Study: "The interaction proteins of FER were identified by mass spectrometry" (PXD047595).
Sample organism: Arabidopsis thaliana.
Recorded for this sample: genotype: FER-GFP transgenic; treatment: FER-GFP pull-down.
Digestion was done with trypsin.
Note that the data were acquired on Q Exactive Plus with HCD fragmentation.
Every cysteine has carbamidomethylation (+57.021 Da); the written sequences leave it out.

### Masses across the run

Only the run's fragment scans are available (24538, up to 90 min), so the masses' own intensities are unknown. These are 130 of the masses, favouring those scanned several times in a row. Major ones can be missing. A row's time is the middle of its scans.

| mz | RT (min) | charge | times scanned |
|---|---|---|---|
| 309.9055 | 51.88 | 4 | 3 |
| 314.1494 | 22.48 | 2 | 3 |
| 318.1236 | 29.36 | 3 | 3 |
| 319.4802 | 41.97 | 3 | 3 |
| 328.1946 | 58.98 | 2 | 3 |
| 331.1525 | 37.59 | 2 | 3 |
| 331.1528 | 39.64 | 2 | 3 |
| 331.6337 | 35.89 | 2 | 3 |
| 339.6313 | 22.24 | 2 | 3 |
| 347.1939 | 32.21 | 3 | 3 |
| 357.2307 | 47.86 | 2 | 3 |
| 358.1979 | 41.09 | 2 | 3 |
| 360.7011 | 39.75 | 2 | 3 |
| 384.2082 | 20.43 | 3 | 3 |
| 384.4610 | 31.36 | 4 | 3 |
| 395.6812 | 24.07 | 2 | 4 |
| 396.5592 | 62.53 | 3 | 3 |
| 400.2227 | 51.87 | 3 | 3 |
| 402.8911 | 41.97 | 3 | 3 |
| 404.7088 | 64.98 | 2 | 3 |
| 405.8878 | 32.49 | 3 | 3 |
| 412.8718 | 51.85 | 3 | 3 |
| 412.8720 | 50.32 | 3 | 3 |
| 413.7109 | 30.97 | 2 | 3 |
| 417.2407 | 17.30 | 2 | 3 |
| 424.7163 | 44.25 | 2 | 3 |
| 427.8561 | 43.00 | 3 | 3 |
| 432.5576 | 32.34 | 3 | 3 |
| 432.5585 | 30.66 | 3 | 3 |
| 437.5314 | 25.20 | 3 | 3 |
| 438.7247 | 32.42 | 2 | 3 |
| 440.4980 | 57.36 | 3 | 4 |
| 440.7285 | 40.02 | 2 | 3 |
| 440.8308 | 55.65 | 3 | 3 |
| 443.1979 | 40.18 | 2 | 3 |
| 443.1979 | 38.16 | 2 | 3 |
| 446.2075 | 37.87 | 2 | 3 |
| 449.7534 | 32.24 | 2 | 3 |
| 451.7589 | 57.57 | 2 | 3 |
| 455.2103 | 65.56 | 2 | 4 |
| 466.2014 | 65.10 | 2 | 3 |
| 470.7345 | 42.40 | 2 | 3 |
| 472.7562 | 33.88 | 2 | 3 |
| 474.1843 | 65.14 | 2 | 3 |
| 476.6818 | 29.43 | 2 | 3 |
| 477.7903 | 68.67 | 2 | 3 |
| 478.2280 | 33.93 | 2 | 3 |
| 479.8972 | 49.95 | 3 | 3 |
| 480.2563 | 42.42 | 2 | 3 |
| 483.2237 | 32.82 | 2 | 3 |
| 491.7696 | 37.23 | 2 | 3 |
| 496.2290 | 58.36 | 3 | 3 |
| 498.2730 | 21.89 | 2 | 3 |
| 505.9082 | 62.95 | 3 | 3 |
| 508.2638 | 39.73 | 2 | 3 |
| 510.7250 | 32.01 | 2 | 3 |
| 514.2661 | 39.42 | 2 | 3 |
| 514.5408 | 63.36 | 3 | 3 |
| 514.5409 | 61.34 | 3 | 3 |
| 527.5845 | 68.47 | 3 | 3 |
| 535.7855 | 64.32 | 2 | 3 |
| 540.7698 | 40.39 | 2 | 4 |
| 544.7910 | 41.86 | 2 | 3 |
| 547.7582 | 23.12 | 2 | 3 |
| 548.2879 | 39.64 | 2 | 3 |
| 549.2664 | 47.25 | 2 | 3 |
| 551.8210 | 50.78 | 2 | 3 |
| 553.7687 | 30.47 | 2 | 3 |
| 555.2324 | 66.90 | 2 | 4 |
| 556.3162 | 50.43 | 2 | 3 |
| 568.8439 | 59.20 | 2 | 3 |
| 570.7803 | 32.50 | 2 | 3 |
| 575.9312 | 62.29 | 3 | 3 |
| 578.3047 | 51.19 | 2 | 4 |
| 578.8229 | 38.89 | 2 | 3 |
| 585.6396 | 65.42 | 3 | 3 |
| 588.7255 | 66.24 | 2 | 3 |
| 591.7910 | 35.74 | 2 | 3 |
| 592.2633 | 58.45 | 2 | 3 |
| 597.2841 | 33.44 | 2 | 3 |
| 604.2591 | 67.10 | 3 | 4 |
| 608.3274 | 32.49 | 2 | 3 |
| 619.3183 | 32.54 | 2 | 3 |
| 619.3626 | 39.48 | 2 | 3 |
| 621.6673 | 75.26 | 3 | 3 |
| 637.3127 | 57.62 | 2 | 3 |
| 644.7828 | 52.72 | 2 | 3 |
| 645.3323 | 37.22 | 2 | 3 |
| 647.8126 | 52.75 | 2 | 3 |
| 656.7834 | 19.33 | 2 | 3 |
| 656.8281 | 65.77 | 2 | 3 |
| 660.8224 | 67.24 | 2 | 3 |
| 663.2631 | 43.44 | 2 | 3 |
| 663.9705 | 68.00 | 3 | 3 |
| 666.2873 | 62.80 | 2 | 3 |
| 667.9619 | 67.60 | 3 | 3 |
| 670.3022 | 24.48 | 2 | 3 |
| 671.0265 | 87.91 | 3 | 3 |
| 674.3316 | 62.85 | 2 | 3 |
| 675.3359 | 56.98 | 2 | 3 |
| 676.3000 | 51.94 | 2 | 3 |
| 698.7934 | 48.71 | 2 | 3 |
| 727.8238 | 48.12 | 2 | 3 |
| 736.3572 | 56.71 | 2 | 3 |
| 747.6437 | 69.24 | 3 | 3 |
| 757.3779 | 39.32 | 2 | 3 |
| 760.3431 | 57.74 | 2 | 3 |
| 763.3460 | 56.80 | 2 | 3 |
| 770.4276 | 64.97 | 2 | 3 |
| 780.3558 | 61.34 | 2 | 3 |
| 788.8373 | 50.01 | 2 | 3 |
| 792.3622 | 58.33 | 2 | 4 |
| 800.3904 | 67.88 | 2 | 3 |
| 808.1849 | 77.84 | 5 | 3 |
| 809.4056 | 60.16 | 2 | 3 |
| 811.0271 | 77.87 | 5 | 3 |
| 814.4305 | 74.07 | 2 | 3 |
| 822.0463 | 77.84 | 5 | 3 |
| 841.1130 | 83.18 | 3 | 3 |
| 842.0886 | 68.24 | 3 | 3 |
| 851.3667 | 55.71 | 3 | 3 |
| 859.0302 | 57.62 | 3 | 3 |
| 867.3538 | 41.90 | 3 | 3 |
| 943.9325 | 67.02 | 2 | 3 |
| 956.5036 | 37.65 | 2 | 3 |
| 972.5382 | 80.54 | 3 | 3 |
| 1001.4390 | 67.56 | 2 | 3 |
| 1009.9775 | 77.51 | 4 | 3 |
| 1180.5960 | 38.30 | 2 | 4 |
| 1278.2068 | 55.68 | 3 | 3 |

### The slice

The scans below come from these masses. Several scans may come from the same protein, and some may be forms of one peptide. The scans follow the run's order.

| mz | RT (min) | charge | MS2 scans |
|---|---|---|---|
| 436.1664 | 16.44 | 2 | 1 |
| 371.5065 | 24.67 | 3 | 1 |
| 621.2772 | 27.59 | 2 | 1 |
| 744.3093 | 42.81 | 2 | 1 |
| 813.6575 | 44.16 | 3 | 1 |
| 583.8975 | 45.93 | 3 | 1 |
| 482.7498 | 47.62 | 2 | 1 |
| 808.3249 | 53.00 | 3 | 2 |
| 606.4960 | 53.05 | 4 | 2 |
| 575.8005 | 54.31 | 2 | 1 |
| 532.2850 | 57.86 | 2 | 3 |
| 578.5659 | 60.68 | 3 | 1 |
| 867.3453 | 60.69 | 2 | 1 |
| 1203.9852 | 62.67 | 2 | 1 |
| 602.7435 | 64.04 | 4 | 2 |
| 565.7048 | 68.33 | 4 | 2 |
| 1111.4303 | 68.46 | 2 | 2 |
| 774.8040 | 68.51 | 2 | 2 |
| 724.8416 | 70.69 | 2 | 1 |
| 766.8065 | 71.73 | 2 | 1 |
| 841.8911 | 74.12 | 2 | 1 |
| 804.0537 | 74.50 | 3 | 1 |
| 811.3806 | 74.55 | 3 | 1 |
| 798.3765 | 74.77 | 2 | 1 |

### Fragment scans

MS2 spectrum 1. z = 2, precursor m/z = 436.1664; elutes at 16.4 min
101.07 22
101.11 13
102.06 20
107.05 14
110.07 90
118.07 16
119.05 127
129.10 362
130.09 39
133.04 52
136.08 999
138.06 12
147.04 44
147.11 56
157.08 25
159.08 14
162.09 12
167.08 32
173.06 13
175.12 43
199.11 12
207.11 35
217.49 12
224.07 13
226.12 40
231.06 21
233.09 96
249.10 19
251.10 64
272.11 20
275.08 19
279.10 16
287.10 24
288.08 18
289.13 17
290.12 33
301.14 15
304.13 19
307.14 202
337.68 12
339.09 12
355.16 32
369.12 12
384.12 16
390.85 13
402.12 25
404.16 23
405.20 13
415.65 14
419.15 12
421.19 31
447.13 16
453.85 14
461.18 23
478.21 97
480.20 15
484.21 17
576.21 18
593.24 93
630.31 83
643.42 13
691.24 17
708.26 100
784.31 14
Ranking:
- YDDGNCK [secure]
From: Receptor-like protein kinase FERONIA (FER, Q9SCZ4)
Ion assignments: 147.11 y1 +K; 307.14 y2 +C; 421.19 y3 +N; 478.21 y4 +G; 593.24 y5 +D; 708.26 y6 +D; 279.10 b2 +YD; 129.10 y1-H2O; 130.09 y1-NH3; 289.13 y2-H2O; 290.12 y2-NH3; 404.16 y3-NH3; 461.18 y4-NH3; 576.21 y5-NH3; 691.24 y6-NH3; 251.10 a2; 173.06 DG internal; 231.06 DD internal; 275.08 NC internal; 287.10 DGN internal; 288.08 DDG internal; 402.12 DDGN internal; 447.13 DGNC internal; 101.11 immonium K; 133.04 immonium C(cam); 136.08 immonium Y

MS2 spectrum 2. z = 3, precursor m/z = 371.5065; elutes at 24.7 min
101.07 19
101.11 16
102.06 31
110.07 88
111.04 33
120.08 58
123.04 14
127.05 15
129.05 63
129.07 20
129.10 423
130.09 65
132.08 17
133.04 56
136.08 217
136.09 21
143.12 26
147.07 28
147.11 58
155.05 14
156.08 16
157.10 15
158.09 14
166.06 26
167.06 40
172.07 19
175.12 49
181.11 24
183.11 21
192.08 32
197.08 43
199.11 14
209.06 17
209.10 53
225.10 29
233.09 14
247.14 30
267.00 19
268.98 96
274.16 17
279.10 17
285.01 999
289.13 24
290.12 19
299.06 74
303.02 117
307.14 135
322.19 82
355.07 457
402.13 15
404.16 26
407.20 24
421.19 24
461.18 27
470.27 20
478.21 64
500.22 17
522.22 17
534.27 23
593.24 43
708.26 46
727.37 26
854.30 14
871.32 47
Compared with scan 1, the neutral mass is about 241.18 Da heavier. The peaks in common include that scan's y1, y2, y3, y4, y5 and y6.
Ranking:
- IKYDDGNCK [secure]
From: Receptor-like protein kinase FERONIA (FER, Q9SCZ4)
Ion assignments: 147.11 y1 +K; 307.14 y2 +C; 421.19 y3 +N; 478.21 y4 +G; 593.24 y5 +D; 708.26 y6 +D; 871.32 y7 +Y; 500.22 y8++ +K; 129.10 y1-H2O; 130.09 y1-NH3; 289.13 y2-H2O; 290.12 y2-NH3; 404.16 y3-NH3; 461.18 y4-NH3; 854.30 y7-NH3; 101.11 immonium K; 133.04 immonium C(cam); 136.08 immonium Y

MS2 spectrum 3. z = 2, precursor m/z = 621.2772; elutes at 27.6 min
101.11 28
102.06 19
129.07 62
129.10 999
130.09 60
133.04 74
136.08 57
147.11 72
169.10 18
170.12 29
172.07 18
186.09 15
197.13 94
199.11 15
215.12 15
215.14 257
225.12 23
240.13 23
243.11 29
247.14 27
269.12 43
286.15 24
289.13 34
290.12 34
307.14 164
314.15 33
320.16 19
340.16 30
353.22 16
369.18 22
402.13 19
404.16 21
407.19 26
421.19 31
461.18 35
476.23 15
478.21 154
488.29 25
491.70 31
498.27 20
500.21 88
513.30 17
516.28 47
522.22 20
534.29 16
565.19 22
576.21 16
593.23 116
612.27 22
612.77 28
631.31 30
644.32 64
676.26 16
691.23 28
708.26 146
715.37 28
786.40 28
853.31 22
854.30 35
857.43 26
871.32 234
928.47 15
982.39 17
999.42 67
Relative to scan 2, this peptide measures about 129.04 Da heavier. Recurring here: that scan's y1, y2, y3, y4, y5, y6, y7 and y8++.
Ranking:
- EIKYDDGNCK [secure]
From: Receptor-like protein kinase FERONIA (FER, Q9SCZ4)
Ion assignments: 147.11 y1 +K; 307.14 y2 +C; 421.19 y3 +N; 478.21 y4 +G; 593.23 y5 +D; 708.26 y6 +D; 871.32 y7 +Y; 999.42 y8 +K; 500.21 y8++; 534.29 b4; 129.10 y1-H2O; 130.09 y1-NH3; 289.13 y2-H2O; 290.12 y2-NH3; 404.16 y3-NH3; 461.18 y4-NH3; 576.21 y5-NH3; 691.23 y6-NH3; 853.31 y7-H2O; 854.30 y7-NH3; 982.39 y8-NH3; 491.70 y8-NH3++; 225.12 b2-H2O; 353.22 b3-H2O; 516.28 b4-H2O; 631.31 b5-H2O; 102.06 a1; 215.14 a2; 612.27 precursor-H2O++; 612.77 precursor-NH3++; 172.07 GN internal; 402.13 DDGN internal; 407.19 KYD internal; 522.22 KYDD internal; 101.11 immonium K; 133.04 immonium C(cam); 136.08 immonium Y

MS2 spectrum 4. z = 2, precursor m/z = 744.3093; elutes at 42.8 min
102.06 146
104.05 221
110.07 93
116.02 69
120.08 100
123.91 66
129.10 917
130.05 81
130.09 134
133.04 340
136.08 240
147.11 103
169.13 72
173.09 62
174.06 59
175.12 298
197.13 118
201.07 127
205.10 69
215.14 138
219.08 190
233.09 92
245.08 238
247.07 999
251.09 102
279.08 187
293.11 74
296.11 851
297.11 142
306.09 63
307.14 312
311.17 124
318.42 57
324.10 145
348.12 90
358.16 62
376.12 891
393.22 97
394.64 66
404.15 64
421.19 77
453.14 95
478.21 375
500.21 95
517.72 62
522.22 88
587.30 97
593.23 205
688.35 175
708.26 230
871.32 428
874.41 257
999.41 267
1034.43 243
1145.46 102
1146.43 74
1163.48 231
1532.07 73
Compared with scan 3, this peptide measures about 246.06 Da heavier. Shared peaks include that scan's y2, y3, y4, y5, y6, y7, y8 and y8++.
Ranking:
- MDEIKYDDGNCK [secure]
From: Receptor-like protein kinase FERONIA (FER, Q9SCZ4)
Ion assignments: 147.11 y1 +K; 307.14 y2 +C; 421.19 y3 +N; 478.21 y4 +G; 593.23 y5 +D; 708.26 y6 +D; 871.32 y7 +Y; 999.41 y8 +K; 500.21 y8++; 247.07 b2 +MD; 376.12 b3 +E; 129.10 y1-H2O; 130.09 y1-NH3; 404.15 y3-NH3; 1163.48 b10-H2O; 219.08 a2; 348.12 a3; 245.08 DE internal; 358.16 DEI internal; 522.22 KYDD internal; 102.06 immonium E; 104.05 immonium M; 133.04 immonium C(cam); 136.08 immonium Y

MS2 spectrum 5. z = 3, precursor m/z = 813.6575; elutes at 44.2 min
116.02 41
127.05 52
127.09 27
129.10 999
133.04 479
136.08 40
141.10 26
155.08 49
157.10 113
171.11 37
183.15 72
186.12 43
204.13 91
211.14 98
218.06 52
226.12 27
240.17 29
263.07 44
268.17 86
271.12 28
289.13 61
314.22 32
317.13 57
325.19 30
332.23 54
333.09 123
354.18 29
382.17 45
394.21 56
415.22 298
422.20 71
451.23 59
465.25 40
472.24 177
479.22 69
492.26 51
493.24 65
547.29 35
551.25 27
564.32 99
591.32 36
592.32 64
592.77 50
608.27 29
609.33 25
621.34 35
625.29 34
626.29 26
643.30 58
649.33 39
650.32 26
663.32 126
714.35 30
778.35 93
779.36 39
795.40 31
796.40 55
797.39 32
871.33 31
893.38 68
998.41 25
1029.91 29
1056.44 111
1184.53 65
Ranking:
- GVCGDM[Oxidation]DM[Oxidation]DEIKYDDGNCKGK [secure]
From: Receptor-like protein kinase FERONIA (FER, Q9SCZ4)
Ion assignments: 204.13 y2 +GK; 332.23 y3 +K; 492.26 y4 +C; 663.32 y6 +GN; 778.35 y7 +D; 893.38 y8 +D; 1056.44 y9 +Y; 1184.53 y10 +K; 592.77 y10++; 157.10 b2 +GV; 317.13 b3 +C; 186.12 y2-H2O; 314.22 y3-H2O; 129.10 a2; 289.13 a3; 333.09 CGD internal; 133.04 immonium C(cam); 136.08 immonium Y

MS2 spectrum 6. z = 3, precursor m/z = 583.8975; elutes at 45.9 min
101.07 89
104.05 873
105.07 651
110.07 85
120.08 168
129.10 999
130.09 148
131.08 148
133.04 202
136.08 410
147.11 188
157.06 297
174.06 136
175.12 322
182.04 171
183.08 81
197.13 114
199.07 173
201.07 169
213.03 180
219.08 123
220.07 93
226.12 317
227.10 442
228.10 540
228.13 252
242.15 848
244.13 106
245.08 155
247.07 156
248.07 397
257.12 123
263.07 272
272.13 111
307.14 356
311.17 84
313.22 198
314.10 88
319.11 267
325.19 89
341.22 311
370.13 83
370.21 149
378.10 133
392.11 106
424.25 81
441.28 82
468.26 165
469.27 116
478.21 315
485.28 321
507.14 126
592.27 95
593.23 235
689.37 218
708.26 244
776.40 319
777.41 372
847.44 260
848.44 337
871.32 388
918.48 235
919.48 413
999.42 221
Against scan 4, this peptide measures about 262.07 Da heavier. The peaks in common include scan 4's b2, y1, y2, y4, y5, y6, y7 and y8.
Ranking:
- MDM[Oxidation]DEIKYDDGNCK [uncertain]
- M[Oxidation]DMDEIKYDDGNCK [uncertain]
These differ only in where the modification sits.
From: Receptor-like protein kinase FERONIA (FER, Q9SCZ4)
Ion assignments, taking the likeliest candidate: 147.11 y1 +K; 307.14 y2 +C; 478.21 y4 +GN; 593.23 y5 +D; 708.26 y6 +D; 871.32 y7 +Y; 999.42 y8 +K; 247.07 b2 +MD; 129.10 y1-H2O; 130.09 y1-NH3; 219.08 a2; 378.10 DM[Oxidation]D internal; 392.11 M[Oxidation]DE internal; 507.14 DM[Oxidation]DE internal; 104.05 immonium M; 133.04 immonium C(cam); 136.08 immonium Y

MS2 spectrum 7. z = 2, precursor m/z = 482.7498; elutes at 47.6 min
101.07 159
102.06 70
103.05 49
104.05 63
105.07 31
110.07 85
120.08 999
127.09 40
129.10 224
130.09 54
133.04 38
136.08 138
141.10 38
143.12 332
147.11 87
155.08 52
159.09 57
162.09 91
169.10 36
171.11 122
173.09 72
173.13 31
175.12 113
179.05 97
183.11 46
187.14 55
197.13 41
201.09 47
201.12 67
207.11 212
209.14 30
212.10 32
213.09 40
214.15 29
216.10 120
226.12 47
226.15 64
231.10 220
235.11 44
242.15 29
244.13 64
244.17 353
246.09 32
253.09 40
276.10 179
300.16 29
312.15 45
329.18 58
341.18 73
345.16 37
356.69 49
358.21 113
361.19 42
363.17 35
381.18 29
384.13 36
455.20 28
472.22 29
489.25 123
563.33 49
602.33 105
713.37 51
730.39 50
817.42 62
Ranking:
- FSQIMNPK [secure]
From: Receptor-like protein kinase FERONIA (FER, Q9SCZ4)
Ion assignments: 147.11 y1 +K; 244.17 y2 +P; 358.21 y3 +N; 489.25 y4 +M; 602.33 y5 +I; 730.39 y6 +Q; 817.42 y7 +S; 235.11 b2 +FS; 363.17 b3 +Q; 129.10 y1-H2O; 130.09 y1-NH3; 226.15 y2-H2O; 341.18 y3-NH3; 472.22 y4-NH3; 713.37 y6-NH3; 345.16 b3-H2O; 207.11 a2; 212.10 NP internal; 214.15 QI-CO internal; 216.10 SQ internal; 242.15 QI internal; 246.09 MN internal; 329.18 SQI internal; 101.07 immonium Q; 104.05 immonium M; 120.08 immonium F

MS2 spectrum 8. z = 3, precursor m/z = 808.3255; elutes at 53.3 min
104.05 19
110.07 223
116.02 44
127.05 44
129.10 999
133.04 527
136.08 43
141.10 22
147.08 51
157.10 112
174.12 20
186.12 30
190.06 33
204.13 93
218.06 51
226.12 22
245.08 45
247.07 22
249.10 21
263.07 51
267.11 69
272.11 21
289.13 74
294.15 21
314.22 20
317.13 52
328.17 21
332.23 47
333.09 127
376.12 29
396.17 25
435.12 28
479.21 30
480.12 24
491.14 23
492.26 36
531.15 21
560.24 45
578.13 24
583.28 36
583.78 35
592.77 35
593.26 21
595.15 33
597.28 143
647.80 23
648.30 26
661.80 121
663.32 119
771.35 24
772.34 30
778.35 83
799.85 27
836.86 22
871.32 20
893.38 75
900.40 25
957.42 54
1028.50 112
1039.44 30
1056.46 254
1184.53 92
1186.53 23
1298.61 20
Compared with scan 5, the neutral mass is about 16.00 Da lighter. Shared peaks include scan 5's y2, y3, y4, y6, y7, y8, y10 and y10++.
Ranking:
- GVCGDM[Oxidation]DMDEIKYDDGNCKGK [probable]
- GVCGDMDM[Oxidation]DEIKYDDGNCKGK [outside chance]
These differ only in where the modification sits.
From: Receptor-like protein kinase FERONIA (FER, Q9SCZ4)
Ion assignments, taking the likeliest candidate: 204.13 y2 +GK; 332.23 y3 +K; 492.26 y4 +C; 663.32 y6 +GN; 778.35 y7 +D; 893.38 y8 +D; 1184.53 y10 +KY; 592.77 y10++; 771.35 y13++ +DEI; 836.86 y14++ +M; 157.10 b2 +GV; 317.13 b3 +C; 186.12 y2-H2O; 314.22 y3-H2O; 129.10 a2; 289.13 a3; 190.06 CG-CO internal; 218.06 CG internal; 245.08 DE internal; 247.07 DM internal; 263.07 DM[Oxidation] internal; 333.09 CGD internal; 376.12 MDE internal; 435.12 GDM[Oxidation]D internal; 480.12 CGDM[Oxidation] internal; 491.14 DMDE internal; 104.05 immonium M; 133.04 immonium C(cam); 136.08 immonium Y

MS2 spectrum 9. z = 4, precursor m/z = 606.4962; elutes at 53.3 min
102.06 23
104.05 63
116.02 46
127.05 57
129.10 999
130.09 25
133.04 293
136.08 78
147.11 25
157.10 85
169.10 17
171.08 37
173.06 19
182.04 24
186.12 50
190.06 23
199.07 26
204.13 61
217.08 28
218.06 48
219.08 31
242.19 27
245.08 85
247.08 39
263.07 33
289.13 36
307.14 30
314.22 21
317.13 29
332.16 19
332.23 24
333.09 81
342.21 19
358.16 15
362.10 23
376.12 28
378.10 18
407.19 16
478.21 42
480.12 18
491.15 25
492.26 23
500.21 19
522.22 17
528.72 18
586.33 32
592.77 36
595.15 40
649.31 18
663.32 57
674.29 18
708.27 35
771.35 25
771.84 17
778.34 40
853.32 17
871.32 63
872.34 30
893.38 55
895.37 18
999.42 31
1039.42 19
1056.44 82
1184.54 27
The same neutral mass as scan 8, at another charge and at about the same time. The peaks in common include scan 8's y3, y4, y6, y7, y8, y10, y10++ and y13++.
Ranking:
- GVCGDM[Oxidation]DMDEIKYDDGNCKGK [uncertain]
- GVCGDMDM[Oxidation]DEIKYDDGNCKGK [uncertain]
These differ only in where the modification sits.
From: Receptor-like protein kinase FERONIA (FER, Q9SCZ4)
Ion assignments, taking the likeliest candidate: 147.11 y1 +K; 204.13 y2 +G; 332.23 y3 +K; 492.26 y4 +C; 663.32 y6 +GN; 332.16 y6++; 778.34 y7 +D; 893.38 y8 +D; 1056.44 y9 +Y; 528.72 y9++; 1184.54 y10 +K; 592.77 y10++; 649.31 y11++ +I; 771.35 y13++ +DE; 157.10 b2 +GV; 317.13 b3 +C; 130.09 y1-NH3; 186.12 y2-H2O; 314.22 y3-H2O; 1039.42 y9-NH3; 129.10 a2; 289.13 a3; 173.06 GD internal; 190.06 CG-CO internal; 217.08 DE-CO internal; 218.06 CG internal; 219.08 DM-CO internal; 242.19 IK internal; 245.08 DE internal; 247.08 DM internal; 263.07 DM[Oxidation] internal; 333.09 CGD internal; 358.16 DEI internal; 362.10 DMD internal; 376.12 MDE internal; 378.10 DM[Oxidation]D internal; 407.19 KYD internal; 480.12 CGDM[Oxidation] internal; 491.15 DMDE internal; 522.22 KYDD internal; 102.06 immonium E; 104.05 immonium M; 133.04 immonium C(cam); 136.08 immonium Y

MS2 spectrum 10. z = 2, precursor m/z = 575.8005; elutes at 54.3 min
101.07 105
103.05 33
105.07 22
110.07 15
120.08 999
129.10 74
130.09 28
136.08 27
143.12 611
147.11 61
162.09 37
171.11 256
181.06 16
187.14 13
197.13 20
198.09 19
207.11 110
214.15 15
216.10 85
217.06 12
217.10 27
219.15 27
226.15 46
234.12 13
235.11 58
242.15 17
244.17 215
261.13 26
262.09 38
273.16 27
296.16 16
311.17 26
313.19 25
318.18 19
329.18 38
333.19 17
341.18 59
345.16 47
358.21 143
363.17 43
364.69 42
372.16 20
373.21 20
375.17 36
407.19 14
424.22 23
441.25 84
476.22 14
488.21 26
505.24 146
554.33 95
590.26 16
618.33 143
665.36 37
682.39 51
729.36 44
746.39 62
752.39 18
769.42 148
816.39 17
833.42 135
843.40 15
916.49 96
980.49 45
Compared with scan 7, this peptide measures about 186.10 Da heavier. Shared peaks include scan 7's y1, y2 and y3.
Ranking:
- AVFSQIM[Oxidation]NPK [secure]
From: Receptor-like protein kinase FERONIA (FER, Q9SCZ4)
Ion assignments: 147.11 y1 +K; 244.17 y2 +P; 358.21 y3 +N; 505.24 y4 +M[Oxidation]; 618.33 y5 +I; 746.39 y6 +Q; 833.42 y7 +S; 980.49 y8 +F; 171.11 b2 +AV; 318.18 b3 +F; 129.10 y1-H2O; 130.09 y1-NH3; 226.15 y2-H2O; 341.18 y3-NH3; 441.25 y4-CH4SO; 488.21 y4-NH3; 554.33 y5-CH4SO; 682.39 y6-CH4SO; 729.36 y6-NH3; 769.42 y7-CH4SO; 816.39 y7-NH3; 916.49 y8-CH4SO; 143.12 a2; 198.09 SQ-H2O internal; 207.11 FS-CO internal; 214.15 QI-CO internal; 216.10 SQ internal; 217.10 FS-H2O internal; 235.11 FS internal; 242.15 QI internal; 261.13 IM[Oxidation] internal; 262.09 M[Oxidation]N internal; 311.17 SQI-H2O internal; 329.18 SQI internal; 345.16 FSQ-H2O internal; 363.17 FSQ internal; 375.17 IM[Oxidation]N internal; 476.22 SQIM[Oxidation] internal; 101.07 immonium Q; 120.08 immonium F

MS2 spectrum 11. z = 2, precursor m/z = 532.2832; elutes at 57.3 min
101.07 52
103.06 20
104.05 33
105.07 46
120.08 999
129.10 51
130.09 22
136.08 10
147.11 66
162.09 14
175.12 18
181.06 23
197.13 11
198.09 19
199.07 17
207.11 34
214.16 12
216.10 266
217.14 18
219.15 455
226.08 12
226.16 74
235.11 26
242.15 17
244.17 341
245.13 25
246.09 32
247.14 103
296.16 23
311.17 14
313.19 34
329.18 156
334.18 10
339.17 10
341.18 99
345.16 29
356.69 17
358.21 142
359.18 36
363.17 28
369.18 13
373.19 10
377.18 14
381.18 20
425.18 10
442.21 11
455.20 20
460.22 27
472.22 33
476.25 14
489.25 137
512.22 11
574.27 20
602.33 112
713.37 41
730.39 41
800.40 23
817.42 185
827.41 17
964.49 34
Against scan 7, this peptide measures about 99.07 Da heavier. Recurring here: scan 7's y1, y2, y3, y4, y5, y6 and y7. Shifted by that mass: that scan's b2 to 334.18 (b3 here).
Ranking:
- VFSQIMNPK [secure]
From: Receptor-like protein kinase FERONIA (FER, Q9SCZ4)
Ion assignments: 147.11 y1 +K; 244.17 y2 +P; 358.21 y3 +N; 489.25 y4 +M; 602.33 y5 +I; 730.39 y6 +Q; 817.42 y7 +S; 964.49 y8 +F; 247.14 b2 +VF; 334.18 b3 +S; 129.10 y1-H2O; 130.09 y1-NH3; 226.16 y2-H2O; 341.18 y3-NH3; 472.22 y4-NH3; 713.37 y6-NH3; 800.40 y7-NH3; 219.15 a2; 198.09 SQ-H2O internal; 207.11 FS-CO internal; 214.16 QI-CO internal; 216.10 SQ internal; 217.14 IM-CO internal; 235.11 FS internal; 242.15 QI internal; 245.13 IM internal; 246.09 MN internal; 311.17 SQI-H2O internal; 329.18 SQI internal; 345.16 FSQ-H2O internal; 359.18 IMN internal; 363.17 FSQ internal; 373.19 QIM internal; 460.22 SQIM internal; 476.25 FSQI internal; 101.07 immonium Q; 104.05 immonium M; 120.08 immonium F

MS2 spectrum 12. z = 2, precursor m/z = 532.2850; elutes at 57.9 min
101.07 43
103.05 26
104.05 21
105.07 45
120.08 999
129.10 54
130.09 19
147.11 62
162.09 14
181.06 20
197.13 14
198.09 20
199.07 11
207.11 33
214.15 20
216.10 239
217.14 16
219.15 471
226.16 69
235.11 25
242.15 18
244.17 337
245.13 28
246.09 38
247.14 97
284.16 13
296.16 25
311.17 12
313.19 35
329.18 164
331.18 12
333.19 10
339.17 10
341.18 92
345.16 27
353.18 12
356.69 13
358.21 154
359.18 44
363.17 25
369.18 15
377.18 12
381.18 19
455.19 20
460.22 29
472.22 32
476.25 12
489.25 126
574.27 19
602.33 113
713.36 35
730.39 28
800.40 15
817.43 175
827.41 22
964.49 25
The same precursor as scan 11. Shared peaks include that scan's y1, y2, y3, y4, y5, y6, y7 and y8.
Ranking:
- VFSQIMNPK [secure]
From: Receptor-like protein kinase FERONIA (FER, Q9SCZ4)
Ion assignments: 147.11 y1 +K; 244.17 y2 +P; 358.21 y3 +N; 489.25 y4 +M; 602.33 y5 +I; 730.39 y6 +Q; 817.43 y7 +S; 964.49 y8 +F; 247.14 b2 +VF; 129.10 y1-H2O; 130.09 y1-NH3; 226.16 y2-H2O; 341.18 y3-NH3; 472.22 y4-NH3; 713.36 y6-NH3; 800.40 y7-NH3; 219.15 a2; 198.09 SQ-H2O internal; 207.11 FS-CO internal; 214.15 QI-CO internal; 216.10 SQ internal; 217.14 IM-CO internal; 235.11 FS internal; 242.15 QI internal; 245.13 IM internal; 246.09 MN internal; 311.17 SQI-H2O internal; 329.18 SQI internal; 345.16 FSQ-H2O internal; 359.18 IMN internal; 363.17 FSQ internal; 460.22 SQIM internal; 476.25 FSQI internal; 101.07 immonium Q; 104.05 immonium M; 120.08 immonium F

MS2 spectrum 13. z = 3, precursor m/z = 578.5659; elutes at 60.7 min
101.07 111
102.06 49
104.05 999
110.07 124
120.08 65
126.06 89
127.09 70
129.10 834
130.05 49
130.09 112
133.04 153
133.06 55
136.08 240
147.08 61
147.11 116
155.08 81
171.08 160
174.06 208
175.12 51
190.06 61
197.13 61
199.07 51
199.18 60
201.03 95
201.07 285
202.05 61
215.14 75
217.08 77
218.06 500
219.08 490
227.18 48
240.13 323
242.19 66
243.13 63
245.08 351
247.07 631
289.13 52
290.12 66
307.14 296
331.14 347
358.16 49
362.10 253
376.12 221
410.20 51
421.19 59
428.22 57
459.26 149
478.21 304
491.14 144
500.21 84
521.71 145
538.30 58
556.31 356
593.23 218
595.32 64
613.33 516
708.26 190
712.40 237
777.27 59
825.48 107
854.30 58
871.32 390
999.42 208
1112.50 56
Compared with scan 4, the neutral mass is about 246.07 Da heavier. Recurring here: scan 4's y2, y3, y4, y5, y6, y7, y8 and y8++.
Ranking:
- MDMDEIKYDDGNCK [secure]
From: Receptor-like protein kinase FERONIA (FER, Q9SCZ4)
Ion assignments: 147.11 y1 +K; 307.14 y2 +C; 421.19 y3 +N; 478.21 y4 +G; 593.23 y5 +D; 708.26 y6 +D; 871.32 y7 +Y; 999.42 y8 +K; 500.21 y8++; 1112.50 y9 +I; 247.07 b2 +MD; 129.10 y1-H2O; 130.09 y1-NH3; 289.13 y2-H2O; 290.12 y2-NH3; 854.30 y7-NH3; 219.08 a2; 358.16 DEI internal; 362.10 DMD internal; 376.12 MDE internal; 491.14 DMDE internal; 102.06 immonium E; 104.05 immonium M; 133.04 immonium C(cam); 136.08 immonium Y

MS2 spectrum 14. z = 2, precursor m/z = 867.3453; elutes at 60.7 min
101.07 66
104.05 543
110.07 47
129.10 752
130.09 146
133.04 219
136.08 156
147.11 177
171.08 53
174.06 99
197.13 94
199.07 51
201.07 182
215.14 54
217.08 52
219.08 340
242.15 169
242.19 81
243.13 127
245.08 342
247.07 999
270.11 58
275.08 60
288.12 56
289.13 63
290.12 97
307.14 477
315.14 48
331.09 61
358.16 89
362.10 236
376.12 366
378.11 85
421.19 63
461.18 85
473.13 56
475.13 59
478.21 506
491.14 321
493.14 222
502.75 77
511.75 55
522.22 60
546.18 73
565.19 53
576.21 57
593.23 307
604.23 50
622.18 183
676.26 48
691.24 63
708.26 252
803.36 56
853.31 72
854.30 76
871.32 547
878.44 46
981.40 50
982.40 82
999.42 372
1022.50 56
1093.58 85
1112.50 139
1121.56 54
The same neutral mass as scan 13, in a different charge state and at about the same time. Recurring here: scan 13's y2, y3, y4, y5, y6, y7, y8 and y9.
Ranking:
- MDMDEIKYDDGNCK [secure]
From: Receptor-like protein kinase FERONIA (FER, Q9SCZ4)
Ion assignments: 147.11 y1 +K; 307.14 y2 +C; 421.19 y3 +N; 478.21 y4 +G; 593.23 y5 +D; 708.26 y6 +D; 871.32 y7 +Y; 999.42 y8 +K; 1112.50 y9 +I; 247.07 b2 +MD; 378.11 b3 +M; 493.14 b4 +D; 622.18 b5 +E; 129.10 y1-H2O; 130.09 y1-NH3; 289.13 y2-H2O; 290.12 y2-NH3; 461.18 y4-NH3; 576.21 y5-NH3; 691.24 y6-NH3; 853.31 y7-H2O; 854.30 y7-NH3; 981.40 y8-H2O; 982.40 y8-NH3; 475.13 b4-H2O; 219.08 a2; 215.14 EI-CO internal; 217.08 DE-CO internal; 242.19 IK internal; 243.13 EI internal; 245.08 DE internal; 275.08 NC internal; 358.16 DEI internal; 362.10 DMD internal; 376.12 MDE internal; 491.14 DMDE internal; 522.22 KYDD internal; 104.05 immonium M; 133.04 immonium C(cam); 136.08 immonium Y

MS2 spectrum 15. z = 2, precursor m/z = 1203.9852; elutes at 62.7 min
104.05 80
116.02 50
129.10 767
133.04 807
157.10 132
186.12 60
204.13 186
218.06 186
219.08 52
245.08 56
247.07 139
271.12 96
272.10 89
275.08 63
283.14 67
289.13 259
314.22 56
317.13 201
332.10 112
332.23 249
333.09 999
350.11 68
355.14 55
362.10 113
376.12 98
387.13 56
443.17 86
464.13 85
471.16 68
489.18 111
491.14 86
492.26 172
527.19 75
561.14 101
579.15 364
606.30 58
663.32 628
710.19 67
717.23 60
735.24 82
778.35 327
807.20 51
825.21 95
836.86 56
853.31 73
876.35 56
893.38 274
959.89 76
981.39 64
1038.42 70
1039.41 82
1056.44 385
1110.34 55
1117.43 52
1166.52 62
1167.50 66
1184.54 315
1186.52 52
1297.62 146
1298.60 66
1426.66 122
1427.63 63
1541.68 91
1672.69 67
Relative to scan 8, this peptide measures about 16.00 Da lighter. Shared peaks include scan 8's y2, y3, y4, y6, y7, y8, y10 and y14++.
Ranking:
- GVCGDMDMDEIKYDDGNCKGK [secure]
From: Receptor-like protein kinase FERONIA (FER, Q9SCZ4)
Ion assignments: 204.13 y2 +GK; 332.23 y3 +K; 492.26 y4 +C; 606.30 y5 +N; 663.32 y6 +G; 778.35 y7 +D; 893.38 y8 +D; 1056.44 y9 +Y; 1184.54 y10 +K; 1297.62 y11 +I; 1426.66 y12 +E; 1541.68 y13 +D; 836.86 y14++ +M; 157.10 b2 +GV; 317.13 b3 +C; 489.18 b5 +GD; 735.24 b7 +MD; 1110.34 b10 +MDE; 186.12 y2-H2O; 314.22 y3-H2O; 876.35 y8-NH3; 1039.41 y9-NH3; 1166.52 y10-H2O; 1167.50 y10-NH3; 1117.43 y19-NH3++; 471.16 b5-H2O; 717.23 b7-H2O; 129.10 a2; 289.13 a3; 218.06 CG internal; 219.08 DM-CO internal; 245.08 DE internal; 247.07 DM internal; 275.08 NC internal; 332.10 GNC internal; 333.09 CGD internal; 362.10 DMD internal; 376.12 MDE internal; 464.13 CGDM internal; 491.14 DMDE internal; 104.05 immonium M; 133.04 immonium C(cam)

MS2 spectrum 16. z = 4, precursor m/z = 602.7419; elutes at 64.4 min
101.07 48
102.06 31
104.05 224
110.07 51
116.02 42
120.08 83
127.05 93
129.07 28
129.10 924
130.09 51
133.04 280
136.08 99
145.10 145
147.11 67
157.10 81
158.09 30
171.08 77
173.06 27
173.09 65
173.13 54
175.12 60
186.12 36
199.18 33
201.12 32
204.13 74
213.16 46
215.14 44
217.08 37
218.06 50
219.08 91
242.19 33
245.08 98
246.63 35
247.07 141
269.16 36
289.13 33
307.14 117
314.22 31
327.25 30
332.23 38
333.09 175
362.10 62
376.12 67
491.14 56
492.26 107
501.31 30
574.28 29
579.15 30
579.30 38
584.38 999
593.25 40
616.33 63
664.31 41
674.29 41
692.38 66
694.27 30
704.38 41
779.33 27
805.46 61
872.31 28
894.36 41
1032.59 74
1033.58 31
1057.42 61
Compared with scan 15, this peptide measures about 0.98 Da heavier. Shared peaks include scan 15's b2, y2, y3 and y4. Shifted by that mass: scan 15's y6 to 664.31, y7 to 779.33, y8 to 894.36, y9 to 1057.42.
Ranking:
- GVCGDMDMDEIKYDDGN[Deamidated]CKGK [secure]
From: Receptor-like protein kinase FERONIA (FER, Q9SCZ4)
Ion assignments: 147.11 y1 +K; 204.13 y2 +G; 332.23 y3 +K; 492.26 y4 +C; 246.63 y4++; 664.31 y6 +GN[Deamidated]; 779.33 y7 +D; 894.36 y8 +D; 1057.42 y9 +Y; 157.10 b2 +GV; 130.09 y1-NH3; 186.12 y2-H2O; 314.22 y3-H2O; 129.10 a2; 289.13 a3; 333.09 CGD internal; 362.10 DMD internal; 376.12 MDE internal; 491.14 DMDE internal; 102.06 immonium E; 104.05 immonium M; 133.04 immonium C(cam); 136.08 immonium Y

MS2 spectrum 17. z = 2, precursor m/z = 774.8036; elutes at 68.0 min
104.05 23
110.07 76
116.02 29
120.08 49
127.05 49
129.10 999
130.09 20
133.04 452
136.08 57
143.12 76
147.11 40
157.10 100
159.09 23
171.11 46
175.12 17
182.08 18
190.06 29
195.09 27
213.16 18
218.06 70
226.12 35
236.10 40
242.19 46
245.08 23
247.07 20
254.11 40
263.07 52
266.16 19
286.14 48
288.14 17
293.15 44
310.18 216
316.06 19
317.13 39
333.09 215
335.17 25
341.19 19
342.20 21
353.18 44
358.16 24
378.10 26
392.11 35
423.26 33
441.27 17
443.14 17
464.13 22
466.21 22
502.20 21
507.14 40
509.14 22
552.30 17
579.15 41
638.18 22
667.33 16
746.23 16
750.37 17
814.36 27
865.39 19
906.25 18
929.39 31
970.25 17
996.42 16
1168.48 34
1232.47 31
Compared with scan 8, the neutral mass is about 874.36 Da lighter. Shared peaks include that scan's b2 and b3. Shifted by that mass: scan 8's y10 to 310.18 (y2 here).
Ranking:
- GVCGDMDM[Oxidation]DEIKY [secure]
From: Receptor-like protein kinase FERONIA (FER, Q9SCZ4)
Ion assignments: 182.08 y1 +Y; 310.18 y2 +K; 423.26 y3 +I; 552.30 y4 +E; 667.33 y5 +D; 814.36 y6 +M[Oxidation]; 929.39 y7 +D; 1232.47 y10 +GDM; 157.10 b2 +GV; 317.13 b3 +C; 293.15 y2-NH3; 750.37 y6-CH4SO; 865.39 y7-CH4SO; 1168.48 y10-CH4SO; 129.10 a2; 190.06 CG-CO internal; 218.06 CG internal; 242.19 IK internal; 245.08 DE internal; 247.07 DM internal; 263.07 DM[Oxidation] internal; 333.09 CGD internal; 358.16 DEI internal; 378.10 DM[Oxidation]D internal; 392.11 M[Oxidation]DE internal; 464.13 CGDM internal; 507.14 DM[Oxidation]DE internal; 509.14 DMDM[Oxidation] internal; 104.05 immonium M; 133.04 immonium C(cam); 136.08 immonium Y

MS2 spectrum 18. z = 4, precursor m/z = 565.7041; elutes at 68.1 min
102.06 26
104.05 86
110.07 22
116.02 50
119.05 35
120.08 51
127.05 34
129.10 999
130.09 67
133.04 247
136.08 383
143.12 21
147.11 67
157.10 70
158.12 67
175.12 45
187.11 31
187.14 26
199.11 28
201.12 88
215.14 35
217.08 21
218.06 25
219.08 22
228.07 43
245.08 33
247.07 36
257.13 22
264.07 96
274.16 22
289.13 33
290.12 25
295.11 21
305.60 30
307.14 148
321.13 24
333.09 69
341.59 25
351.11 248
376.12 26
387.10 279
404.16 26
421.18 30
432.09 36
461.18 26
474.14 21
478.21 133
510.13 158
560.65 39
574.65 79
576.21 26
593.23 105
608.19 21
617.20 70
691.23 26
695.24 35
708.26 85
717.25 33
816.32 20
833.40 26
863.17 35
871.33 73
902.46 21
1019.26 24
Compared with scan 14, this peptide measures about 526.11 Da heavier. The peaks in common include that scan's y1, y2, y3, y4, y5, y6 and y7. Moved by the same mass: that scan's b4 to 1019.26 (b9 here).
Ranking:
- GVCGDMDMDEIKYDDGNCK with a calcium ion in place of two protons (+37.947 Da) (unlocalised) [probable]
From: Receptor-like protein kinase FERONIA (FER, Q9SCZ4)
Ion assignments: 147.11 y1 +K; 307.14 y2 +C; 421.18 y3 +N; 478.21 y4 +G; 593.23 y5 +D; 708.26 y6 +D; 871.33 y7 +Y; 157.10 b2 +GV; 1019.26 b9; 695.24 b12++ +EIK; 130.09 y1-NH3; 290.12 y2-NH3; 404.16 y3-NH3; 461.18 y4-NH3; 576.21 y5-NH3; 691.23 y6-NH3; 129.10 a2; 289.13 a3; 217.08 DE-CO internal; 218.06 CG internal; 219.08 MD-CO internal; 245.08 DE internal; 247.07 MD internal; 376.12 MDE internal; 102.06 immonium E; 104.05 immonium M; 133.04 immonium C(cam); 136.08 immonium Y

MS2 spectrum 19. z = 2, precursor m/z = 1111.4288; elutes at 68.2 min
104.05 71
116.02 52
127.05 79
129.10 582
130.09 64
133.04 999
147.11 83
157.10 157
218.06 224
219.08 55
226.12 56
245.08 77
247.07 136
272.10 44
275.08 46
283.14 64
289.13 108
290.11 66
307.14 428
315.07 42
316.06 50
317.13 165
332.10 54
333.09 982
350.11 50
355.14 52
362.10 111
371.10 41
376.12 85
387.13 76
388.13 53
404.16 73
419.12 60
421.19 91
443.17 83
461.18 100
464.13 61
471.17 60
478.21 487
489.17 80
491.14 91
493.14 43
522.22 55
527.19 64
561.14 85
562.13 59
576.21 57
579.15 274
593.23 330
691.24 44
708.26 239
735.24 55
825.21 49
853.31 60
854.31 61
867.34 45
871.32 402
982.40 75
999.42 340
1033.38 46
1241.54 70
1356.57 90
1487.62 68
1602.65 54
Compared with scan 18, the neutral mass is about 37.94 Da lighter. Recurring here: that scan's b2, y1, y2, y3, y4, y5, y6 and y7.
Ranking:
- GVCGDMDMDEIKYDDGNCK [secure]
From: Receptor-like protein kinase FERONIA (FER, Q9SCZ4)
Ion assignments: 147.11 y1 +K; 307.14 y2 +C; 421.19 y3 +N; 478.21 y4 +G; 593.23 y5 +D; 708.26 y6 +D; 871.32 y7 +Y; 999.42 y8 +K; 1241.54 y10 +EI; 1356.57 y11 +D; 1487.62 y12 +M; 1602.65 y13 +D; 867.34 y14++ +M; 1033.38 y17++ +CGD; 157.10 b2 +GV; 317.13 b3 +C; 489.17 b5 +GD; 735.24 b7 +MD; 130.09 y1-NH3; 290.11 y2-NH3; 404.16 y3-NH3; 461.18 y4-NH3; 576.21 y5-NH3; 691.24 y6-NH3; 853.31 y7-H2O; 854.31 y7-NH3; 982.40 y8-NH3; 471.17 b5-H2O; 129.10 a2; 289.13 a3; 218.06 CG internal; 219.08 DM-CO internal; 245.08 DE internal; 247.07 DM internal; 275.08 NC internal; 332.10 GNC internal; 333.09 CGD internal; 362.10 DMD internal; 376.12 MDE internal; 419.12 GDMD internal; 464.13 CGDM internal; 491.14 DMDE internal; 493.14 DMDM internal; 522.22 KYDD internal; 104.05 immonium M; 133.04 immonium C(cam)

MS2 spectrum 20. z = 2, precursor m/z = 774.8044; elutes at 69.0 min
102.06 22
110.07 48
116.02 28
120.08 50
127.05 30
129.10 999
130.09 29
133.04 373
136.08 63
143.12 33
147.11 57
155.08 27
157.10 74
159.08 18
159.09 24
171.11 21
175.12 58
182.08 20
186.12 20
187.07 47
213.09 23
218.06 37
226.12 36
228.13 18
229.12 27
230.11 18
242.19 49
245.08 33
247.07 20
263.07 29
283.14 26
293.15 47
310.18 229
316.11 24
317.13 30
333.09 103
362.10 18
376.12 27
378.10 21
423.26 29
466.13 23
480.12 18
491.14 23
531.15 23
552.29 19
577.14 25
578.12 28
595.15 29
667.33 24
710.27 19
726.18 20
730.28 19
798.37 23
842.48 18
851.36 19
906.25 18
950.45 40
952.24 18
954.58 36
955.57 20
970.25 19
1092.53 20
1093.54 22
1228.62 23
Same precursor as scan 17. A modification may sit on another residue here, which would move the fragments between the two sites. Recurring here: that scan's b2, b3, y1, y2, y3, y4 and y5.
Ranking:
- GVCGDM[Oxidation]DMDEIKY [probable]
From: Receptor-like protein kinase FERONIA (FER, Q9SCZ4)
Ion assignments: 182.08 y1 +Y; 310.18 y2 +K; 423.26 y3 +I; 552.29 y4 +E; 667.33 y5 +D; 798.37 y6 +M; 157.10 b2 +GV; 317.13 b3 +C; 293.15 y2-NH3; 129.10 a2; 218.06 CG internal; 242.19 IK internal; 245.08 DE internal; 247.07 DM internal; 263.07 DM[Oxidation] internal; 333.09 CGD internal; 362.10 DMD internal; 376.12 MDE internal; 378.10 DM[Oxidation]D internal; 480.12 CGDM[Oxidation] internal; 491.14 DMDE internal; 102.06 immonium E; 133.04 immonium C(cam); 136.08 immonium Y

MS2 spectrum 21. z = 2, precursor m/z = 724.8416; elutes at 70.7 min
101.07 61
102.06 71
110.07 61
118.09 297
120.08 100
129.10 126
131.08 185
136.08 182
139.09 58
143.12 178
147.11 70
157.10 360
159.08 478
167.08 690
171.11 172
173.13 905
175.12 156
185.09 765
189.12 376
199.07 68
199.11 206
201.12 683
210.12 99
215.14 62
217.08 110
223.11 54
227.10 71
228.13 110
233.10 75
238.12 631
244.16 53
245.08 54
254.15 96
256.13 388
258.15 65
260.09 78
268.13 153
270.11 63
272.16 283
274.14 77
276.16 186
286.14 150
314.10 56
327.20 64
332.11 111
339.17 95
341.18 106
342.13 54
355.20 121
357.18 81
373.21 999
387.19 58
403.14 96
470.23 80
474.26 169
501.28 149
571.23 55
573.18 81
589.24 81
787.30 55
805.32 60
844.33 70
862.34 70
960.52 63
Ranking:
- SLASEDSDGLTPSAV [secure]
From: Receptor-like protein kinase FERONIA (FER, Q9SCZ4)
Ion assignments: 118.09 y1 +V; 189.12 y2 +A; 276.16 y3 +S; 373.21 y4 +P; 201.12 b2 +SL; 272.16 b3 +A; 805.32 b8; 862.34 b9 +G; 171.11 y2-H2O; 258.15 y3-H2O; 355.20 y4-H2O; 254.15 b3-H2O; 341.18 b4-H2O; 844.33 b9-H2O; 173.13 a2; 244.16 a3; 238.12 PSA-H2O internal; 256.13 PSA internal; 260.09 SDG internal; 286.14 DGL internal; 314.10 SED-H2O internal; 332.11 SED internal; 357.18 TPSA internal; 387.19 DGLT internal; 403.14 ASED internal; 102.06 immonium E

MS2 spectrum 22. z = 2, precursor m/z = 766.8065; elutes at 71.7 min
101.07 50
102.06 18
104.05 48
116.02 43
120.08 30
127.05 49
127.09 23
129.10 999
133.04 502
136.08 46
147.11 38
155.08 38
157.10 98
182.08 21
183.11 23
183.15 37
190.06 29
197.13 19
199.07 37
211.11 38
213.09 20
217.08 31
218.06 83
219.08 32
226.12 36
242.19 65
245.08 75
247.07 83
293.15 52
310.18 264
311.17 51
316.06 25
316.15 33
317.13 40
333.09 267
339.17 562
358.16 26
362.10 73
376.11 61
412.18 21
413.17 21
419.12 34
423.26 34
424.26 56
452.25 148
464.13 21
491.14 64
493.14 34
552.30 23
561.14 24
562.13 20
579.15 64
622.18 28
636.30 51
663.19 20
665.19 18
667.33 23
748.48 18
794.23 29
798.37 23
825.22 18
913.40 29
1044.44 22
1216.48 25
Against scan 17, this peptide measures about 15.99 Da lighter. Shared peaks include that scan's b2, b3, y1, y2, y3, y4 and y5. Shifted by that mass: that scan's y6 to 798.37, y7 to 913.40, y10 to 1216.48.
Ranking:
- GVCGDMDMDEIKY [secure]
From: Receptor-like protein kinase FERONIA (FER, Q9SCZ4)
Ion assignments: 182.08 y1 +Y; 310.18 y2 +K; 423.26 y3 +I; 552.30 y4 +E; 667.33 y5 +D; 798.37 y6 +M; 913.40 y7 +D; 1044.44 y8 +M; 1216.48 y10 +GD; 157.10 b2 +GV; 317.13 b3 +C; 293.15 y2-NH3; 129.10 a2; 333.09 CGD internal; 358.16 DEI internal; 362.10 DMD internal; 376.11 MDE internal; 419.12 GDMD internal; 464.13 CGDM internal; 491.14 DMDE internal; 493.14 DMDM internal; 102.06 immonium E; 104.05 immonium M; 133.04 immonium C(cam); 136.08 immonium Y

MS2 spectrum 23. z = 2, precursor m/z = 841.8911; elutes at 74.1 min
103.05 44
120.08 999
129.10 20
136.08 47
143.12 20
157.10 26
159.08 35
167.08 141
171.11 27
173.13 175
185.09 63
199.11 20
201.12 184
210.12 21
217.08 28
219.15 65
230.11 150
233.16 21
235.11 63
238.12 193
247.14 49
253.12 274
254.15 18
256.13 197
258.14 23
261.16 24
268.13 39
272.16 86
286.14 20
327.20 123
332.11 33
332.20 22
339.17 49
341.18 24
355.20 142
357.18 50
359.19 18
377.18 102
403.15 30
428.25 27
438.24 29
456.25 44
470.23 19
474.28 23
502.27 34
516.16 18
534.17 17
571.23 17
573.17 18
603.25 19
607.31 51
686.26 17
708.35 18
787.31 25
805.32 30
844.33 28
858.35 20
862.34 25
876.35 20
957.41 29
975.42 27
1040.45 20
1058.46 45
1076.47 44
Against scan 21, the neutral mass is about 234.10 Da heavier. The peaks in common include scan 21's b2, b3, b8 and b9. Shifted by that mass: that scan's y4 to 607.31 (y6 here).
Ranking:
- SLASEDSDGLTPSAVFS [secure]
From: Receptor-like protein kinase FERONIA (FER, Q9SCZ4)
Ion assignments: 253.12 y2 +FS; 607.31 y6; 708.35 y7 +T; 201.12 b2 +SL; 272.16 b3 +A; 359.19 b4 +S; 805.32 b8; 862.34 b9 +G; 975.42 b10 +L; 1076.47 b11 +T; 235.11 y2-H2O; 254.15 b3-H2O; 341.18 b4-H2O; 787.31 b8-H2O; 844.33 b9-H2O; 957.41 b10-H2O; 1058.46 b11-H2O; 173.13 a2; 143.12 GL-CO internal; 157.10 PS-CO internal; 159.08 AS internal; 167.08 PS-H2O internal; 171.11 GL internal; 185.09 PS internal; 199.11 TP internal; 217.08 SE internal; 219.15 VF-CO internal; 238.12 PSA-H2O internal; 247.14 VF internal; 256.13 PSA internal; 258.14 SAV internal; 286.14 DGL internal; 332.11 SED internal; 355.20 PSAV internal; 357.18 TPSA internal; 403.15 ASED internal; 502.27 PSAVF internal; 120.08 immonium F

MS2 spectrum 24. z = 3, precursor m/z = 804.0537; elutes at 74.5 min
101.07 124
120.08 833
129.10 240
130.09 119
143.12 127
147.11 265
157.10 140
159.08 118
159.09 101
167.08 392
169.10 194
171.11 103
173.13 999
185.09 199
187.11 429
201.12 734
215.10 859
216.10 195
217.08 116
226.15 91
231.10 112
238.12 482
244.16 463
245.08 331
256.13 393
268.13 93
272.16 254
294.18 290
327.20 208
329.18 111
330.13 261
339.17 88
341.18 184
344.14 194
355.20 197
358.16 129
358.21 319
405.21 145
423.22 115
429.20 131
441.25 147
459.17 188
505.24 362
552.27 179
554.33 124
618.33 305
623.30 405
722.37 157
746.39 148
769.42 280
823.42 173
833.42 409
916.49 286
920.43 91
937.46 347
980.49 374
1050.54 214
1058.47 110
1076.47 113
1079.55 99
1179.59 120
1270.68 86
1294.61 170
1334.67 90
Compared with scan 10, this peptide measures about 1259.55 Da heavier. Recurring here: that scan's y1, y2, y3, y4, y5, y6, y7 and y8.
Ranking:
- SLASEDSDGLTPSAVFSQIM[Oxidation]NPK [secure]
From: Receptor-like protein kinase FERONIA (FER, Q9SCZ4)
Ion assignments: 147.11 y1 +K; 244.16 y2 +P; 358.21 y3 +N; 505.24 y4 +M[Oxidation]; 618.33 y5 +I; 746.39 y6 +Q; 833.42 y7 +S; 980.49 y8 +F; 1079.55 y9 +V; 1334.67 y12 +PSA; 201.12 b2 +SL; 272.16 b3 +A; 1076.47 b11; 129.10 y1-H2O; 130.09 y1-NH3; 226.15 y2-H2O; 441.25 y4-CH4SO; 554.33 y5-CH4SO; 769.42 y7-CH4SO; 916.49 y8-CH4SO; 1270.68 y12-CH4SO; 341.18 b4-H2O; 1058.47 b11-H2O; 173.13 a2; 238.12 PSA-H2O internal; 256.13 PSA internal; 329.18 SQI internal; 355.20 PSAV internal; 405.21 SAVF internal; 101.07 immonium Q; 120.08 immonium F

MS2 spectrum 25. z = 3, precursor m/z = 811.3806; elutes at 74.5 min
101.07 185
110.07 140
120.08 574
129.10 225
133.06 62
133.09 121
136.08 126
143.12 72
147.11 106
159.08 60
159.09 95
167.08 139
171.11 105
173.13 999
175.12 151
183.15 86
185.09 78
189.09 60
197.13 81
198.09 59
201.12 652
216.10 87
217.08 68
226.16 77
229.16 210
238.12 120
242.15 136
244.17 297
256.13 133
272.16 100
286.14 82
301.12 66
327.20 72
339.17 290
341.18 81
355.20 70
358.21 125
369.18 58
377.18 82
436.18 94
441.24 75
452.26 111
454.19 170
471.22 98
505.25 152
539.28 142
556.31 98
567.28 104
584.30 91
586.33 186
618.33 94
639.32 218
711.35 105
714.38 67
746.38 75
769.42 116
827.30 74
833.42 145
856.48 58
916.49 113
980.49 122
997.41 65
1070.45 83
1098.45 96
Relative to scan 24, the neutral mass is about 21.98 Da heavier. Recurring here: scan 24's y1, y2, y3, y4, y5, y6, y7 and y8. Shifted by that mass: scan 24's b11 to 1098.45.
Ranking:
- SLASEDSDGLTPSAVFSQIM[Oxidation]NPK with a sodium ion in place of a proton (+21.982 Da) (unlocalised) [probable]
From: Receptor-like protein kinase FERONIA (FER, Q9SCZ4)
Ion assignments: 147.11 y1 +K; 244.17 y2 +P; 358.21 y3 +N; 505.25 y4 +M[Oxidation]; 618.33 y5 +I; 746.38 y6 +Q; 833.42 y7 +S; 980.49 y8 +F; 201.12 b2 +SL; 272.16 b3 +A; 827.30 b8; 997.41 b10 +GL; 1098.45 b11 +T; 129.10 y1-H2O; 226.16 y2-H2O; 441.24 y4-CH4SO; 769.42 y7-CH4SO; 916.49 y8-CH4SO; 567.28 y10-NH3++; 341.18 b4-H2O; 173.13 a2; 143.12 GL-CO internal; 159.08 AS internal; 167.08 PS-H2O internal; 171.11 GL internal; 185.09 PS internal; 198.09 SQ-H2O internal; 216.10 SQ internal; 238.12 PSA-H2O internal; 242.15 QI internal; 256.13 PSA internal; 286.14 DGL internal; 355.20 PSAV internal; 101.07 immonium Q; 120.08 immonium F

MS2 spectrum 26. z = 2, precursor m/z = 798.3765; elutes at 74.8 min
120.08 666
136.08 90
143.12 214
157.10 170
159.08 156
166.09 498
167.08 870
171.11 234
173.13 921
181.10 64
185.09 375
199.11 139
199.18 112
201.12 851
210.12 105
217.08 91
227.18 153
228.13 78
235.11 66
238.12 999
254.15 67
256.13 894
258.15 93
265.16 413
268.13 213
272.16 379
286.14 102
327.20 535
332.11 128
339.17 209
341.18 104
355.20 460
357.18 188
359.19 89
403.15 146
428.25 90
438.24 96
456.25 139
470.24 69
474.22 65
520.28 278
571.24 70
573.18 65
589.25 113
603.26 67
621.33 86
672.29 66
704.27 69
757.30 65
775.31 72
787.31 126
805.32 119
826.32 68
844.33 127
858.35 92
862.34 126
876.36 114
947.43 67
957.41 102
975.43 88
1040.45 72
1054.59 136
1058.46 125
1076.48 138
Relative to scan 23, this peptide measures about 87.03 Da lighter. The peaks in common include that scan's b2, b3, b4, b8, b9, b10 and b11. Moved by the same mass: that scan's y2 to 166.09 (y1 here), y6 to 520.28 (y5 here), y7 to 621.33 (y6 here).
Ranking:
- SLASEDSDGLTPSAVF [secure]
From: Receptor-like protein kinase FERONIA (FER, Q9SCZ4)
Ion assignments: 166.09 y1 +F; 265.16 y2 +V; 520.28 y5 +PSA; 621.33 y6 +T; 201.12 b2 +SL; 272.16 b3 +A; 359.19 b4 +S; 603.26 b6 +ED; 805.32 b8 +SD; 862.34 b9 +G; 975.43 b10 +L; 1076.48 b11 +T; 254.15 b3-H2O; 341.18 b4-H2O; 672.29 b7-H2O; 787.31 b8-H2O; 844.33 b9-H2O; 957.41 b10-H2O; 1058.46 b11-H2O; 173.13 a2; 947.43 a10; 238.12 PSA-H2O internal; 256.13 PSA internal; 258.15 SAV internal; 286.14 DGL internal; 332.11 SED internal; 355.20 PSAV internal; 357.18 TPSA internal; 403.15 ASED internal; 120.08 immonium F

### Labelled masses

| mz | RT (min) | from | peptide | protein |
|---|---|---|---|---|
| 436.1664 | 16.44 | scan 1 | YDDGNCK | FER |
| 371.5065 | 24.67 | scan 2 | IKYDDGNCK | FER |
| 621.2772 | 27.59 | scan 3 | EIKYDDGNCK | FER |
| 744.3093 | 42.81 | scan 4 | MDEIKYDDGNCK | FER |
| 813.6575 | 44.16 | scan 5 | GVCGDM[Oxidation]DM[Oxidation]DEIKYDDGNCKGK | FER |
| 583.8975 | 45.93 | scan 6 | MDM[Oxidation]DEIKYDDGNCK (site uncertain) | FER |
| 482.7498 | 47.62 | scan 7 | FSQIMNPK | FER |
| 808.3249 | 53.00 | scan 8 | GVCGDM[Oxidation]DMDEIKYDDGNCKGK (site uncertain) | FER |
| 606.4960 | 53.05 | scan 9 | GVCGDM[Oxidation]DMDEIKYDDGNCKGK (site uncertain) | FER |
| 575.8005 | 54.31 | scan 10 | AVFSQIM[Oxidation]NPK | FER |
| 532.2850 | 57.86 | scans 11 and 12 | VFSQIMNPK | FER |
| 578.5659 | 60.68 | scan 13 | MDMDEIKYDDGNCK | FER |
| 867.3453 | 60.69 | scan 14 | MDMDEIKYDDGNCK | FER |
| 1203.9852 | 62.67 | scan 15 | GVCGDMDMDEIKYDDGNCKGK | FER |
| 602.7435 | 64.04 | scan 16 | GVCGDMDMDEIKYDDGN[Deamidated]CKGK | FER |
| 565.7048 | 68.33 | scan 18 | GVCGDMDMDEIKYDDGNCK and a calcium ion in place of two protons (+37.947 Da), position not fixed by the fragments | FER |
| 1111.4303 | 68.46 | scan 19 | GVCGDMDMDEIKYDDGNCK | FER |
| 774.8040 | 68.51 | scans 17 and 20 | GVCGDMDM[Oxidation]DEIKY | FER |
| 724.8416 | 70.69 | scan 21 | SLASEDSDGLTPSAV | FER |
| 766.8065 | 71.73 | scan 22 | GVCGDMDMDEIKY | FER |
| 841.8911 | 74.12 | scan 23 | SLASEDSDGLTPSAVFS | FER |
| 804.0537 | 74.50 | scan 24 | SLASEDSDGLTPSAVFSQIM[Oxidation]NPK | FER |
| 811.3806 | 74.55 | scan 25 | SLASEDSDGLTPSAVFSQIM[Oxidation]NPK with a sodium ion in place of a proton (+21.982 Da); the site is not settled | FER |
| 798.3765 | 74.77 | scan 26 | SLASEDSDGLTPSAVF | FER |

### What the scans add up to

- Scans 1, 2, 3, 4, 5, 6, 7, 8, 9, 10, 11, 12, 13, 14, 15, 16, 17, 18, 19, 20, 21, 22, 23, 24, 25 and 26: 15 peptides of Receptor-like protein kinase FERONIA (FER, Q9SCZ4). These scans cover residues 823-843 and 871-893 of its 895 residues.